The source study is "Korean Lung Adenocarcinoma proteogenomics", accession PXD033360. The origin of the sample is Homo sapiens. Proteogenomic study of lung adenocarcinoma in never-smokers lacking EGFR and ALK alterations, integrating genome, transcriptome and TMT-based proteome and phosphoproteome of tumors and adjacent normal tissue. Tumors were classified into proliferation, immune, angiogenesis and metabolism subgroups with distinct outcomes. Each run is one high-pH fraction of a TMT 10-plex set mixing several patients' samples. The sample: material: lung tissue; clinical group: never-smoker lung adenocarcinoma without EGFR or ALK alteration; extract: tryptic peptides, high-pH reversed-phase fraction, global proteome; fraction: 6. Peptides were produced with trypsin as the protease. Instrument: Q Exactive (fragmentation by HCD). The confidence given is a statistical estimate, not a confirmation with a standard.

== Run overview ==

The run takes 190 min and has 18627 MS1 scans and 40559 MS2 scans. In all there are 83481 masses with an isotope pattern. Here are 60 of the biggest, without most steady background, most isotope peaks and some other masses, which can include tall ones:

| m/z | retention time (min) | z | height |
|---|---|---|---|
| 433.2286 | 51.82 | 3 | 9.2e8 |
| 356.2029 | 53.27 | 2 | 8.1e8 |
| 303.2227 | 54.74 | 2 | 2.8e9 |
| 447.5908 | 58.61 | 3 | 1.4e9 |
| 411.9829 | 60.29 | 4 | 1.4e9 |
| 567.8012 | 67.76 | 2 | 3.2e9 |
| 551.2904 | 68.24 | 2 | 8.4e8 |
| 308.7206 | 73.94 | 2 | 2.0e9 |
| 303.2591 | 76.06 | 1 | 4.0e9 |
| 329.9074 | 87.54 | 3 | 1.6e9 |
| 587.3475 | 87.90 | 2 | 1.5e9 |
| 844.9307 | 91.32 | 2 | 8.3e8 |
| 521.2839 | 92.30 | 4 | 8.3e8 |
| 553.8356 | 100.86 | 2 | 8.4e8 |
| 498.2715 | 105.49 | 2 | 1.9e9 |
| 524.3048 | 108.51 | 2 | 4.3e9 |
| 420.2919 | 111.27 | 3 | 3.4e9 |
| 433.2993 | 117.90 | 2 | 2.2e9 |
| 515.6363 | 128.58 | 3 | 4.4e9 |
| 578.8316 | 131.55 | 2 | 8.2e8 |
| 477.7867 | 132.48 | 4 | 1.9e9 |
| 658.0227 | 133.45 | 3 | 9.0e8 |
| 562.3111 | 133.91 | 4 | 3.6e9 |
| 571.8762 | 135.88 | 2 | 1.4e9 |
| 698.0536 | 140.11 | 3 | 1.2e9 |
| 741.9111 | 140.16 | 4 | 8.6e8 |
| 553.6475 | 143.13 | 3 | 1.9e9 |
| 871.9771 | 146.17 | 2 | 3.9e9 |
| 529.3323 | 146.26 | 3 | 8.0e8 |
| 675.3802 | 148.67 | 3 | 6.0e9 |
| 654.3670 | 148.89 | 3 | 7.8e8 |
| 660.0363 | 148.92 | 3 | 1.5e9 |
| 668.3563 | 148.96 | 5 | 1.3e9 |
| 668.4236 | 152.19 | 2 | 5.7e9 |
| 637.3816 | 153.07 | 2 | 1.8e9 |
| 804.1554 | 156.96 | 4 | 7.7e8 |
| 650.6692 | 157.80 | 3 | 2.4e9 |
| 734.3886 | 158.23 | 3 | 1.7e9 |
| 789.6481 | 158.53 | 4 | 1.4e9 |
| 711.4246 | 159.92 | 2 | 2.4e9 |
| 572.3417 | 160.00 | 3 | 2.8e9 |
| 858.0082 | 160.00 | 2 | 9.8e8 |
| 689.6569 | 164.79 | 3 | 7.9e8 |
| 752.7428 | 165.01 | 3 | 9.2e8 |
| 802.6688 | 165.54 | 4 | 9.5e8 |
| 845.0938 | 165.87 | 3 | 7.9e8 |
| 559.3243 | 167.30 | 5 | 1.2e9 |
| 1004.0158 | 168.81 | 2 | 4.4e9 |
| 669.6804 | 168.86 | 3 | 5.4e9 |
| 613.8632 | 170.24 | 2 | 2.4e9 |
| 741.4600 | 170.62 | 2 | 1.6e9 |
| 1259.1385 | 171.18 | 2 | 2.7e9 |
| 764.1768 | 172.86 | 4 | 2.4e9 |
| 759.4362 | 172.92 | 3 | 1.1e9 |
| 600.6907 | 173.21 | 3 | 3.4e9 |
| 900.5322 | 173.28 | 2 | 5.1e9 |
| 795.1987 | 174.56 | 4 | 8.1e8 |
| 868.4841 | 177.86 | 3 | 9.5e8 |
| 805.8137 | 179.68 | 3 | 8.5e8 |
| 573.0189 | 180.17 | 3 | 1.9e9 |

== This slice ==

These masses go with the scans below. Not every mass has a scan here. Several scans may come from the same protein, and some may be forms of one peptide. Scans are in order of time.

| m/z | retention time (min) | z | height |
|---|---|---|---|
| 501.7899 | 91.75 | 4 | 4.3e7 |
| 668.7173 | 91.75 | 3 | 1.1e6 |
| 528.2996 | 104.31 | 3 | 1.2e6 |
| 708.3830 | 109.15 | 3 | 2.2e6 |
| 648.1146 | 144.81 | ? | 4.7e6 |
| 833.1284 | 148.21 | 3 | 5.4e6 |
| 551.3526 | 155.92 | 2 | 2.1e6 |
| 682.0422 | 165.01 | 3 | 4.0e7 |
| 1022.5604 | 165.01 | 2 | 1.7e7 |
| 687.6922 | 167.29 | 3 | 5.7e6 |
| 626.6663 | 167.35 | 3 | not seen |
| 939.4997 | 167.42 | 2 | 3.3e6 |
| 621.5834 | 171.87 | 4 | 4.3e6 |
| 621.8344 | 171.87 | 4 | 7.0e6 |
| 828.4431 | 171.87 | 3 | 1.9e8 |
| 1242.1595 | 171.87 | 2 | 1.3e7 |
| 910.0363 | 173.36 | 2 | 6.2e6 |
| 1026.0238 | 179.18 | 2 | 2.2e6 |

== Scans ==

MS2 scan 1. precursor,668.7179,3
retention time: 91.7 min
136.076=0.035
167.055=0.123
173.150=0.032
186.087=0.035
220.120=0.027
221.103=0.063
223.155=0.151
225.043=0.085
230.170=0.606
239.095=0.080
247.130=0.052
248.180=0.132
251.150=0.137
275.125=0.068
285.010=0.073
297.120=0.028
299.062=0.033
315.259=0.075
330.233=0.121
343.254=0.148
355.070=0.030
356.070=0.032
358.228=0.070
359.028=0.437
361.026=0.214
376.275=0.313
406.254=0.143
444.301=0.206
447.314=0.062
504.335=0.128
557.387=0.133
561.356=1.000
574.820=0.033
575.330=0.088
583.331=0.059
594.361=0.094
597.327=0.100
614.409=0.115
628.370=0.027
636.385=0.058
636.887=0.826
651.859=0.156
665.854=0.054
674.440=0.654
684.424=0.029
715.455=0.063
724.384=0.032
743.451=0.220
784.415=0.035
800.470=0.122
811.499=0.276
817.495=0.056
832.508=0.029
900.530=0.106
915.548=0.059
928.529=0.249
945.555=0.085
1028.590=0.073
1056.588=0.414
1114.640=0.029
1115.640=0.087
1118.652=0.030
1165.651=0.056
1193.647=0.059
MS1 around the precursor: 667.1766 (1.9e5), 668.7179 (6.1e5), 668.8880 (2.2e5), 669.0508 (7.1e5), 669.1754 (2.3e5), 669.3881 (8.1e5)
Peak assignments:
376.275	y1
447.314	y2
504.335	y3
561.356	y4
674.440	y5
811.499	y6
406.254	y6^2
724.384	y12^2
343.254	b1
444.301	b2
557.387	b3
614.409	b4
743.451	b5
800.470	b6
928.529	b7
1056.588	b8
1193.647	b9
597.327	b9^2
665.854	b10^2
315.259	a1
715.455	a5
900.530	a7
1028.590	a8
1165.651	a9
186.087	int GQ
223.155	int HL-CO
247.130	int HH-CO
251.150	int HL
275.125	int HH
230.170	cleaved tag
Top hit: [TMT6plex]-LTIGEGQQHHLGGAK[TMT6plex] (high, 99%)
From: Fibrinogen gamma chain (FGG, P02679)

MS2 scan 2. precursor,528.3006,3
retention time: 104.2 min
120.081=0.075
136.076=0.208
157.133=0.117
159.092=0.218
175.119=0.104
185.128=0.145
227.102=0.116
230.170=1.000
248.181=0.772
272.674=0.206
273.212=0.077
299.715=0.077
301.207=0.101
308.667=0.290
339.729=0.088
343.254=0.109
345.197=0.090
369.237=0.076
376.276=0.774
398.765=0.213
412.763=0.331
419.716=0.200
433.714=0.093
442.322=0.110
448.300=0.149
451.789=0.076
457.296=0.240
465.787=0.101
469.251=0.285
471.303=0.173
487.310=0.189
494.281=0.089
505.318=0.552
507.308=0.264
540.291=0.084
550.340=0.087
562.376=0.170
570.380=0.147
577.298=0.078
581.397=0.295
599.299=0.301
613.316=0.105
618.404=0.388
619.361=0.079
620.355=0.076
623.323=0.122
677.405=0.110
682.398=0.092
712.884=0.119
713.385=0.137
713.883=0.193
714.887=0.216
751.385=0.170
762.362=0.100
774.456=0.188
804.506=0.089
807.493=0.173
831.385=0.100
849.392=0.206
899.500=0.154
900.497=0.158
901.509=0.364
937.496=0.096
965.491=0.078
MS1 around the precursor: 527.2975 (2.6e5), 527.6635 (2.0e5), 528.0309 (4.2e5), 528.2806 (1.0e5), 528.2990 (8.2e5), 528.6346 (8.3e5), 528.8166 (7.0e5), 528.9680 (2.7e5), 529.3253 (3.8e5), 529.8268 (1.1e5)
Peak assignments:
376.276	y1
505.318	y2
618.404	y3
804.506	y5
345.197	b1
308.667	b3^2
433.714	b5^2
965.491	b6
487.310	y2-H2O
599.299	b3-NH3
762.362	b4-NH3
849.392	b5-NH3
937.496	a6
136.076	Imm-Y
230.170	cleaved tag
Top hit: [TMT6plex]-DRDYSVLEK[TMT6plex] (high, 99%)
From: E3 ubiquitin-protein ligase RBBP6 (RBBP6, Q7Z6E9)

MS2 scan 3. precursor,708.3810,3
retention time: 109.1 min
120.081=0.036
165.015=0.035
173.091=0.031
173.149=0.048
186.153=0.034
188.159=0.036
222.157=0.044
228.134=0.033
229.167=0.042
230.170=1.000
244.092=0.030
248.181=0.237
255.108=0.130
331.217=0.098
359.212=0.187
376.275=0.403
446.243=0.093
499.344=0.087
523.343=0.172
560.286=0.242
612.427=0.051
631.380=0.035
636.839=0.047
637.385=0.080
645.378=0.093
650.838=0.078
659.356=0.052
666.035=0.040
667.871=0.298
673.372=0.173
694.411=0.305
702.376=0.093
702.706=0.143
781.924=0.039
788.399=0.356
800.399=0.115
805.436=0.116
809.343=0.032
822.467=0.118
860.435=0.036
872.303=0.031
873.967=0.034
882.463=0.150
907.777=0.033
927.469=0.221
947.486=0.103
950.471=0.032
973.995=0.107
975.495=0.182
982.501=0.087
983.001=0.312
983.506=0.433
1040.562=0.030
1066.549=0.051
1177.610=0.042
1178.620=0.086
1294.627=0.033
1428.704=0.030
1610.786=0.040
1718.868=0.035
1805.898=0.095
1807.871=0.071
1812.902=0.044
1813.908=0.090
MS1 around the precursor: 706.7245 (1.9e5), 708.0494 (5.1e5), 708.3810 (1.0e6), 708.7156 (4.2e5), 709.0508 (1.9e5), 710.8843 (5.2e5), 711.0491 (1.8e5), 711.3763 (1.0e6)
Peak assignments:
376.275	y1
523.343	y2
637.385	y3
694.411	y4
822.467	y5
667.871	y9^2
781.924	y11^2
882.463	y13^2
359.212	b1
446.243	b2
560.286	b3
673.372	b4
788.399	b5
650.838	b9^2
800.399	b12^2
805.436	y5-NH3
659.356	y9-NH3^2
927.469	b6-NH3
1040.562	b7-NH3
331.217	a1
645.378	a4
702.376	precursor-NH3^3
228.134	int NL
244.092	int NE
120.081	Imm-F
230.170	cleaved tag
702.706	precursor-NH3^3 isotope
Top hit: [TMT6plex]-ESNLDRLNEQGNFK[TMT6plex] as its M+1 isotope (high, 99%)
From: E3 ubiquitin-protein ligase RBBP6 (RBBP6, Q7Z6E9)

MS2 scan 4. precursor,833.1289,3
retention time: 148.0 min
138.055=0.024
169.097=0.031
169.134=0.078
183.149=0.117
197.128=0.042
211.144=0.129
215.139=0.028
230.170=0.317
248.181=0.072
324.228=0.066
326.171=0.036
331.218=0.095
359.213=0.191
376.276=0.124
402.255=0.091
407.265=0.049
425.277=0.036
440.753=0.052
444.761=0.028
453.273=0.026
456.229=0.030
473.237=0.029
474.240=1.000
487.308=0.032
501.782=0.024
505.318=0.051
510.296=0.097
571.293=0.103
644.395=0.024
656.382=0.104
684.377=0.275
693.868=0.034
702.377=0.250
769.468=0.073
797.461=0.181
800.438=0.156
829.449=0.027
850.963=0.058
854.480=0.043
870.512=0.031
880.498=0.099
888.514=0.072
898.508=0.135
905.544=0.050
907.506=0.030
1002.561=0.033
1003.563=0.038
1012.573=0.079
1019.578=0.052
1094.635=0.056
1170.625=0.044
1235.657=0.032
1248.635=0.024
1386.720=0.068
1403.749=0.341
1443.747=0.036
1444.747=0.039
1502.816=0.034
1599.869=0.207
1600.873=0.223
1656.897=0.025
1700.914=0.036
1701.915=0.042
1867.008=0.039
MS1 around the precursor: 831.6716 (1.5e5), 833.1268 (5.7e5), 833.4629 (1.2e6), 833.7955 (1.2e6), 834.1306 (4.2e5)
Peak assignments:
376.276	y1
505.318	y2
905.544	y5
453.273	y5^2
1019.578	y6
510.296	y6^2
1235.657	y8
1403.749	y10
702.377	y10^2
1502.816	y11
1599.869	y12
800.438	y12^2
1700.914	y13
850.963	y13^2
907.506	y14^2
1012.573	y16^2
359.213	b1
474.240	b2
571.293	b3
684.377	b4
797.461	b5
898.508	b6
1094.635	b8
487.308	y2-H2O
644.395	y3-NH3
888.514	y5-NH3
444.761	y5-NH3^2
1002.561	y6-NH3
501.782	y6-NH3^2
1386.720	y10-NH3
693.868	y10-NH3^2
1003.563	y16-H2O^2
456.229	b2-H2O
880.498	b6-H2O
656.382	a4
769.468	a5
870.512	a6
169.097	int PA
169.134	int PV-CO
183.149	int PL-CO
197.128	int PV
211.144	int PL
215.139	int LT
324.228	int PLL
326.171	int DPL
425.277	int PLLT
230.170	cleaved tag
1600.873	y12 isotope
1701.915	y13 isotope
Top hit: [TMT6plex]-EDPLLTPVPASENPFREK[TMT6plex] (high, 99%)
From: Guanine nucleotide-binding protein G(I)/G(S)/G(O) subunit gamma-2 (GNG2, P59768)

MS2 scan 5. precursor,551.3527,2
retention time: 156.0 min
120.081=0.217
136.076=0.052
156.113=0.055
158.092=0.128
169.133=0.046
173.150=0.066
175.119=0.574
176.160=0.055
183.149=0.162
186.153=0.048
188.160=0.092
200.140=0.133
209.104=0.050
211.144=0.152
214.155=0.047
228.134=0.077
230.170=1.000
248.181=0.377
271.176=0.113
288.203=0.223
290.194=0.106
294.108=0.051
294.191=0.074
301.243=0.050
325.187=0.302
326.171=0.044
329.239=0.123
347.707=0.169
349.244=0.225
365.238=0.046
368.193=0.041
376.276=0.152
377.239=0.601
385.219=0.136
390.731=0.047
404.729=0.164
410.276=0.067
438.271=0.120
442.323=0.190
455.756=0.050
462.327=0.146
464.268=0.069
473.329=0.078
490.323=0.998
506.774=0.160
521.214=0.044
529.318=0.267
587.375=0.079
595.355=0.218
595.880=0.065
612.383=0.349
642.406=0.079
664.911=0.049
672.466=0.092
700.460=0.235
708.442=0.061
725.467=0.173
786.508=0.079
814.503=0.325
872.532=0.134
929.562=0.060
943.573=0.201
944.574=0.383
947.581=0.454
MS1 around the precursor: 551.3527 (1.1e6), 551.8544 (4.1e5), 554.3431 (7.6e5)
Peak assignments:
175.119	y1
288.203	y2
612.383	y5
725.467	y6
377.239	b1
490.323	b2
587.375	b3
700.460	b4
814.503	b5
158.092	y1-NH3
271.176	y2-NH3
385.219	y3-NH3
595.355	y5-NH3
708.442	y6-NH3
349.244	a1
462.327	a2
672.466	a4
786.508	a5
183.149	int LP-CO
200.140	int LN-CO
211.144	int LP
228.134	int LN
325.187	int PLN
438.271	int LPLN
120.081	Imm-F
230.170	cleaved tag
Top hit: [TMT6plex]-FLPLNIR (high, 99%)
From: E3 ubiquitin-protein ligase RBBP6 (RBBP6, Q7Z6E9)

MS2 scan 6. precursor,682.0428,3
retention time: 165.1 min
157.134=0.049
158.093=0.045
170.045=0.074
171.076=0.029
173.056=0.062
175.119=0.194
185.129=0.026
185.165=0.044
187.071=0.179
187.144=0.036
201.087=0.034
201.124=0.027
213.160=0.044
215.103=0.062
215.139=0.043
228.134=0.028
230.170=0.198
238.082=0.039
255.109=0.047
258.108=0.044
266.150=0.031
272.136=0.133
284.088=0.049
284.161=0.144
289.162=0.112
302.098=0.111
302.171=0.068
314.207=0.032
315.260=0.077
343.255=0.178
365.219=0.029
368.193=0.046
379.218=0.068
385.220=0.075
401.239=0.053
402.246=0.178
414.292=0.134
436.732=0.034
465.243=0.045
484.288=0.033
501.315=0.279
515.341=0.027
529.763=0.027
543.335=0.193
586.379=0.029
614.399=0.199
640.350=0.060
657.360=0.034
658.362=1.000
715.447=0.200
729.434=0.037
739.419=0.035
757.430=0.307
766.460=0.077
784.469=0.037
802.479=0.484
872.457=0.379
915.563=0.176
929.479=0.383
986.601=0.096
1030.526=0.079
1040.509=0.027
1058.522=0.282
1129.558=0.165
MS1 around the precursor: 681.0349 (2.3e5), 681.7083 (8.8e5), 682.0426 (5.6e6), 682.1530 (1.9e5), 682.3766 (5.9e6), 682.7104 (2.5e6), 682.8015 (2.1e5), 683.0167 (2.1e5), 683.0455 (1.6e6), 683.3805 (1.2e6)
Peak assignments:
175.119	y1
289.162	y2
402.246	y3
501.315	y4
614.399	y5
715.447	y6
802.479	y7
915.563	y8
986.601	y9
343.255	b1
414.292	b2
543.335	b3
658.362	b4
757.430	b5
872.457	b6
929.479	b7
1058.522	b8
1129.558	b9
158.093	y1-NH3
272.136	y2-NH3
385.220	y3-NH3
484.288	y4-NH3
784.469	y7-H2O
640.350	b4-H2O
739.419	b5-H2O
1040.509	b8-H2O
315.260	a1
515.341	a3
729.434	a5
1030.526	a8
157.134	int AL-CO
173.056	int DG
185.129	int AL
185.165	int LV-CO
187.071	int GE
187.144	int TL-CO
201.087	int AE
201.124	int LS
213.160	int LV
215.103	int DV
215.139	int TL
228.134	int LN
258.108	int GEA
284.088	int DGE-H2O
284.161	int LST-H2O
302.098	int DGE
302.171	int LST
314.207	int TLV
401.239	int STLV
230.170	cleaved tag
Top hit: [TMT6plex]-IAEDVDGEALSTLVLNR (high, 99%)
From: 60 kDa heat shock protein, mitochondrial (HSPD1, P10809)

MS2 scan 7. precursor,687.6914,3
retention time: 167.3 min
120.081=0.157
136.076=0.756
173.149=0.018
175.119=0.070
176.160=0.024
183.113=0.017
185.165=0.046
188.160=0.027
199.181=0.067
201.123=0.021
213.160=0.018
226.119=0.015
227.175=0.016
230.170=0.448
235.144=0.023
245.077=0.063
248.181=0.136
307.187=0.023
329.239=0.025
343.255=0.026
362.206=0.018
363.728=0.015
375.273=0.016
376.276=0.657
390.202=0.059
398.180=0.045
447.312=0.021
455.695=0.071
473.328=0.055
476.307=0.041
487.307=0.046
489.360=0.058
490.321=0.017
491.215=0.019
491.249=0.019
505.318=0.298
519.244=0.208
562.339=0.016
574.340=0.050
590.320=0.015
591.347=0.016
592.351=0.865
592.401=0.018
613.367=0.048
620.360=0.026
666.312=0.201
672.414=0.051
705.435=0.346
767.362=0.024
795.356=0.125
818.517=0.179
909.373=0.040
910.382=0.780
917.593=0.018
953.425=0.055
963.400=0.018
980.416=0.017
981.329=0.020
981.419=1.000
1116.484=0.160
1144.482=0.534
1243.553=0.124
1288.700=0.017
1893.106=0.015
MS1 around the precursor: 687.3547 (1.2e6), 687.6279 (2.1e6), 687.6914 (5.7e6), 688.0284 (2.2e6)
Peak assignments:
376.276	y1
505.318	y2
592.351	y3
705.435	y4
818.517	y5
917.593	y6
390.202	b1
519.244	b2
666.312	b3
795.356	b4
910.382	b5
981.419	b6
1144.482	b7
1243.553	b8
487.307	y2-H2O
574.340	y3-H2O
362.206	a1
491.249	a2
767.362	a4
953.425	a6
1116.484	a7
183.113	int LS-H2O
185.165	int VL-CO
199.181	int LL-CO
201.123	int LS
213.160	int VL
227.175	int LL
245.077	int Q[Deamidated]D
120.081	Imm-F
136.076	Imm-Y
230.170	cleaved tag
Top hit: [TMT6plex]-C[Carbamidomethyl]EFQ[Deamidated]DAYVLLSEK[TMT6plex] (high, 99%)
From: 60 kDa heat shock protein, mitochondrial (HSPD1, P10809)

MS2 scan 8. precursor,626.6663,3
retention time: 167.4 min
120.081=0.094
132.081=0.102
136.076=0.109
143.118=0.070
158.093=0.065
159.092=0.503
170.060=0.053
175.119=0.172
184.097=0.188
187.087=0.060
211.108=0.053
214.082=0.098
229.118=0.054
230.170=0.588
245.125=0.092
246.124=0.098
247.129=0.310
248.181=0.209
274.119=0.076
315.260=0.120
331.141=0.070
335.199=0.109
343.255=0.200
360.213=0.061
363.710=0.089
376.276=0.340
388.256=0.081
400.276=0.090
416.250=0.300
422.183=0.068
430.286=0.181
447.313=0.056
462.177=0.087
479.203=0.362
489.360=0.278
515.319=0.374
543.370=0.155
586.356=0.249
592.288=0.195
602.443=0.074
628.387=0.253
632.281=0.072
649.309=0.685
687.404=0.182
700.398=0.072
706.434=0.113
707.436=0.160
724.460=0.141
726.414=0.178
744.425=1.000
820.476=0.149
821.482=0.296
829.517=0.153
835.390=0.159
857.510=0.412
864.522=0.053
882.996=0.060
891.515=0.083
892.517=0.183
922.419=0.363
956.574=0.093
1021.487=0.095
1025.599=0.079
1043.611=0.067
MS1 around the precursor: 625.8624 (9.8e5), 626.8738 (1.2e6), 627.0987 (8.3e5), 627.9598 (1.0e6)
Peak assignments:
175.119	y1
422.183	y3
479.203	y4
592.288	y5
649.309	y6
835.390	y7
922.419	y8
1021.487	y9
416.250	b1
515.319	b2
586.356	b3
687.404	b4
744.425	b5
857.510	b6
956.574	b7
1043.611	b8
158.093	y1-NH3
245.125	y2-NH3
462.177	y4-NH3
632.281	y6-NH3
726.414	b5-H2O
1025.599	b8-H2O
388.256	a1
829.517	a6
246.124	int SW-CO
274.119	int SW
331.141	int SWG
159.092	Imm-W
230.170	cleaved tag
Top hit: [TMT6plex]-WVATGIVSWGIGC[Carbamidomethyl]SR (high, 99%)
From: Complement C1r subcomponent (C1R, P00736)

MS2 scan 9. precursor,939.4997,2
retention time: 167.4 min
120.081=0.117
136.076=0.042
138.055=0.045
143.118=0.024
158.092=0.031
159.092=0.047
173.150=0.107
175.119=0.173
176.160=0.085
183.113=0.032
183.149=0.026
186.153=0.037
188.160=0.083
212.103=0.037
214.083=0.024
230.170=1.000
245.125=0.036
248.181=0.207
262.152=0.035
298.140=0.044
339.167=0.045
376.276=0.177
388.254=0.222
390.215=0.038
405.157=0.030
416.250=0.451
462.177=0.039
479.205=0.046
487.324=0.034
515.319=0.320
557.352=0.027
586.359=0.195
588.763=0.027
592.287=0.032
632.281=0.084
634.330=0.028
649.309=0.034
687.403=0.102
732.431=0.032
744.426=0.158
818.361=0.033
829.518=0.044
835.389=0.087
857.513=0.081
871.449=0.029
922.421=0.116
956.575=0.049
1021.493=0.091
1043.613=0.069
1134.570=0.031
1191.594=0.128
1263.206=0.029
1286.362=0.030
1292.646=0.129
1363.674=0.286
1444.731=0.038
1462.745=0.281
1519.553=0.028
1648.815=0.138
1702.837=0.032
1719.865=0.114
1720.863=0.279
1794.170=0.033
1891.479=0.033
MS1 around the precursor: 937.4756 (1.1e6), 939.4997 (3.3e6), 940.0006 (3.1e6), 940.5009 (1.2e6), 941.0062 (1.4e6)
The same neutral mass as scan 8, at another charge and at about the same time. Shared peaks include that scan's b8, y1, y4, y5, y6, y7, y8 and y9.
Peak assignments:
175.119	y1
262.152	y2
479.205	y4
592.287	y5
649.309	y6
835.389	y7
922.421	y8
1021.493	y9
1134.570	y10
1191.594	y11
1292.646	y12
1363.674	y13
1462.745	y14
416.250	b1
515.319	b2
586.359	b3
687.403	b4
744.426	b5
857.513	b6
956.575	b7
1043.613	b8
158.092	y1-NH3
245.125	y2-NH3
405.157	y3-NH3
462.177	y4-NH3
632.281	y6-NH3
818.361	y7-NH3
1444.731	y14-H2O
388.254	a1
487.324	a2
829.518	a6
159.092	Imm-W
230.170	cleaved tag
Top hit: [TMT6plex]-WVATGIVSWGIGC[Carbamidomethyl]SR (high, 99%)
From: Complement C1r subcomponent (C1R, P00736)

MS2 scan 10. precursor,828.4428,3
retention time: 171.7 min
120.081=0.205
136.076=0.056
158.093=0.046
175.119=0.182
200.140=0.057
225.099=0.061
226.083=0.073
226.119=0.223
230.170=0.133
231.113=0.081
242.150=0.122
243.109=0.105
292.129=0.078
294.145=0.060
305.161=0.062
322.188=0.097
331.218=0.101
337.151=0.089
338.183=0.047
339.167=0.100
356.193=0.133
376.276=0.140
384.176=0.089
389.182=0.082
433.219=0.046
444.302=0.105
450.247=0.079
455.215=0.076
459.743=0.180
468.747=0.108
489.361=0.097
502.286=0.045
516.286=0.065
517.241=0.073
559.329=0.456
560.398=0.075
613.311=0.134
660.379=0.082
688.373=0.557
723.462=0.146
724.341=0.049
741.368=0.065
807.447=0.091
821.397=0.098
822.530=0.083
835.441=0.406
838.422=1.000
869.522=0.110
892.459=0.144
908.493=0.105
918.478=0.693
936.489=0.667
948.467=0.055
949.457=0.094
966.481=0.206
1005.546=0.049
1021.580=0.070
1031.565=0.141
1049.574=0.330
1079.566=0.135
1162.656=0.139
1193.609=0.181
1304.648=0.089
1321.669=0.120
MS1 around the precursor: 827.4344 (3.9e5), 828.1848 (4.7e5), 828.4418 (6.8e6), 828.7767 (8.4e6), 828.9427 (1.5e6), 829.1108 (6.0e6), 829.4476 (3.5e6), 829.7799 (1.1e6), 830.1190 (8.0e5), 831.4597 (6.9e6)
Peak assignments:
175.119	y1
322.188	y2
450.247	y3
613.311	y4
741.368	y5
838.422	y6
966.481	y7
1079.566	y8
1193.609	y9
1321.669	y10
331.218	b1
444.302	b2
559.329	b3
688.373	b4
835.441	b5
936.489	b6
1049.574	b7
1162.656	b8
158.093	y1-NH3
305.161	y2-NH3
433.219	y3-NH3
724.341	y5-NH3
821.397	y6-NH3
949.457	y7-NH3
1304.648	y10-NH3
918.478	b6-H2O
1031.565	b7-H2O
660.379	a4
807.447	a5
908.493	a6
1021.580	a7
226.119	int QP
242.150	int IQ
243.109	int QN
292.129	int QY
356.193	int IQN
389.182	int PQY
517.241	int QPQY
120.081	Imm-F
136.076	Imm-Y
230.170	cleaved tag
Top hit: [TMT6plex]-TLDEFTIIQNLQPQYQFR (high, 99%)
From: Complement C1r subcomponent (C1R, P00736)

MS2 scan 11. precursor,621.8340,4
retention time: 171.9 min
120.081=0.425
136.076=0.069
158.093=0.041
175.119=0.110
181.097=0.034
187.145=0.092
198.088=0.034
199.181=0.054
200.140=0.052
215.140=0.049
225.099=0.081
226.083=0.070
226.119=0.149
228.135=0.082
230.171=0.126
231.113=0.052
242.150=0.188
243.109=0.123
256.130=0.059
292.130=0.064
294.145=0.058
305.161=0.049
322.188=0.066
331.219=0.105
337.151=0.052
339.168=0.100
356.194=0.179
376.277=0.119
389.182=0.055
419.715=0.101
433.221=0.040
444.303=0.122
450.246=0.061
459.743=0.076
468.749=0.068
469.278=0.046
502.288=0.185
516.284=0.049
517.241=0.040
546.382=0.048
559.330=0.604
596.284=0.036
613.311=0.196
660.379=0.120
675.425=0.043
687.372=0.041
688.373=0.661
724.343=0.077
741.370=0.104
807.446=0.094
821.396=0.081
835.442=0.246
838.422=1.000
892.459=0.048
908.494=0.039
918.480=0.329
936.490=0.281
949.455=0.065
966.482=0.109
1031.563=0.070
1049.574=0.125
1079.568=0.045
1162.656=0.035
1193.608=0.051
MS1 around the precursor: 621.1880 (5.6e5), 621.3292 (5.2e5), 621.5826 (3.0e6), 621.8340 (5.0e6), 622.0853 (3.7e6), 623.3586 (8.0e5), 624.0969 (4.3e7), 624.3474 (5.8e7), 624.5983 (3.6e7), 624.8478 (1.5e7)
Peak assignments:
175.119	y1
322.188	y2
450.246	y3
613.311	y4
741.370	y5
838.422	y6
419.715	y6^2
966.482	y7
1079.568	y8
1193.608	y9
331.219	b1
444.303	b2
559.330	b3
688.373	b4
835.442	b5
936.490	b6
1049.574	b7
1162.656	b8
158.093	y1-NH3
305.161	y2-NH3
433.221	y3-NH3
596.284	y4-NH3
724.343	y5-NH3
821.396	y6-NH3
949.455	y7-NH3
918.480	b6-H2O
1031.563	b7-H2O
660.379	a4
807.446	a5
908.494	a6
187.145	int TI-CO
200.140	int NL-CO
215.140	int TI
226.119	int QP
228.135	int NL
242.150	int IQ
243.109	int QN
292.130	int QY
356.194	int IQN
389.182	int PQY
469.278	int IIQN
517.241	int QPQY
120.081	Imm-F
136.076	Imm-Y
230.171	cleaved tag
Top hit: [TMT6plex]-TLDEFTIIQNLQPQYQFR as its M+1 isotope (high, 99%)
From: Complement C1r subcomponent (C1R, P00736)

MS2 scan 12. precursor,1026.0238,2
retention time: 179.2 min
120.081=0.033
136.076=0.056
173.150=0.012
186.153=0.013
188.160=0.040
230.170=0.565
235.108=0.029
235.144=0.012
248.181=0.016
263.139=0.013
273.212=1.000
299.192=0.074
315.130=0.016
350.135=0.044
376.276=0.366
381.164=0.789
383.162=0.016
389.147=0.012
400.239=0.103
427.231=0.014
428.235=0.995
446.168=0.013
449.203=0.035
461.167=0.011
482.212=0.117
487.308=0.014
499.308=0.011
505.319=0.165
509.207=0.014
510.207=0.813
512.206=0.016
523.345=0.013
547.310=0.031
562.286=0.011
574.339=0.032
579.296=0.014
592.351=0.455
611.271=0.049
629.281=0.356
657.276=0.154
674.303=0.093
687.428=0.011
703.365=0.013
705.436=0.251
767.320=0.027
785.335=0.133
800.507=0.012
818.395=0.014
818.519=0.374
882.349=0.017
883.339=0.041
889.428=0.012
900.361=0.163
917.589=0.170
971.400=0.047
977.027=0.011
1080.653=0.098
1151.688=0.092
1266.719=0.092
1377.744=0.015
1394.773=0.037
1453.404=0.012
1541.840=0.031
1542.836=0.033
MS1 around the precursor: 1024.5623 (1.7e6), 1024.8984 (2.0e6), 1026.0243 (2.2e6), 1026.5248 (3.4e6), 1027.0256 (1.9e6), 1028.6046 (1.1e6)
Relative to scan 7, the neutral mass is about 10.02 Da lighter. Shared peaks include that scan's y1, y2, y3, y4, y5 and y6. Moved by the same mass: that scan's b4 to 785.335, b5 to 900.361, b6 to 971.400.
Peak assignments:
376.276	y1
505.319	y2
592.351	y3
705.436	y4
818.519	y5
917.589	y6
1080.653	y7
1151.688	y8
1266.719	y9
1394.773	y10
1541.840	y11
381.164	b1
510.207	b2
657.276	b3
785.335	b4
900.361	b5
971.400	b6
487.308	y2-H2O
574.339	y3-H2O
687.428	y4-H2O
800.507	y5-H2O
1377.744	y10-NH3
767.320	b4-H2O
882.349	b5-H2O
883.339	b5-NH3
482.212	a2
629.281	a3
235.108	int AY
235.144	int YV-CO
263.139	int YV
315.130	int QDA
350.135	int DAY
449.203	int DAYV
120.081	Imm-F
136.076	Imm-Y
230.170	cleaved tag
1542.836	y11 isotope
Top hit: [TMT6plex]-C[Trioxidation]EFQDAYVLLSEK[TMT6plex] (fairly high, 90%)
From: 60 kDa heat shock protein, mitochondrial (HSPD1, P10809)

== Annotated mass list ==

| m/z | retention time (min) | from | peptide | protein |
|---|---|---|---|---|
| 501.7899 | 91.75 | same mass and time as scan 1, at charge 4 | [TMT6plex]-LTIGEGQQHHLGGAK[TMT6plex] | FGG |
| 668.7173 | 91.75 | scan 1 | [TMT6plex]-LTIGEGQQHHLGGAK[TMT6plex] | FGG |
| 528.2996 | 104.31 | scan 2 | [TMT6plex]-DRDYSVLEK[TMT6plex] | RBBP6 |
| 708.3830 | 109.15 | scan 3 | [TMT6plex]-ESNLDRLNEQGNFK[TMT6plex] as its M+1 isotope | RBBP6 |
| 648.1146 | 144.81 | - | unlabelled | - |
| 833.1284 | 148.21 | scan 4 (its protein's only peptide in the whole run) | [TMT6plex]-EDPLLTPVPASENPFREK[TMT6plex] | GNG2 (rests on one peptide) |
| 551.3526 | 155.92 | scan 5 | [TMT6plex]-FLPLNIR | RBBP6 |
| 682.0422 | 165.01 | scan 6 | [TMT6plex]-IAEDVDGEALSTLVLNR | HSPD1 |
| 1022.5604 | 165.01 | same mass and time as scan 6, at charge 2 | [TMT6plex]-IAEDVDGEALSTLVLNR | HSPD1 |
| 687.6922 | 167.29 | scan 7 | [TMT6plex]-C[Carbamidomethyl]EFQ[Deamidated]DAYVLLSEK[TMT6plex] | HSPD1 |
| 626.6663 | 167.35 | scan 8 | [TMT6plex]-WVATGIVSWGIGC[Carbamidomethyl]SR | C1R |
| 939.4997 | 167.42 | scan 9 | [TMT6plex]-WVATGIVSWGIGC[Carbamidomethyl]SR | C1R |
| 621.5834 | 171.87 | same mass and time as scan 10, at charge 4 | [TMT6plex]-TLDEFTIIQNLQPQYQFR | C1R |
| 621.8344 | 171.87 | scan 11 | [TMT6plex]-TLDEFTIIQNLQPQYQFR as its M+1 isotope | C1R |
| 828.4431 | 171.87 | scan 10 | [TMT6plex]-TLDEFTIIQNLQPQYQFR | C1R |
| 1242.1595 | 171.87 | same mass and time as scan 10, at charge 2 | [TMT6plex]-TLDEFTIIQNLQPQYQFR | C1R |
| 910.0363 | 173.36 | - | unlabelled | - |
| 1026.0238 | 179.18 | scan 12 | [TMT6plex]-C[Trioxidation]EFQDAYVLLSEK[TMT6plex] | HSPD1 |

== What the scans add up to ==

- Scans 2, 3 and 5: 3 peptides of E3 ubiquitin-protein ligase RBBP6 (RBBP6, Q7Z6E9). These scans cover residues 865-871, 1405-1413 and 1428-1441 of its 1792 residues.
- Scans 6, 7 and 12: 2 peptides of 60 kDa heat shock protein, mitochondrial (HSPD1, P10809). These scans cover residues 237-249 and 274-290 of its 573 residues.
- Scans 8, 9, 10 and 11: 2 peptides of Complement C1r subcomponent (C1R, P00736). These scans cover residues 314-331 and 668-682 of its 705 residues.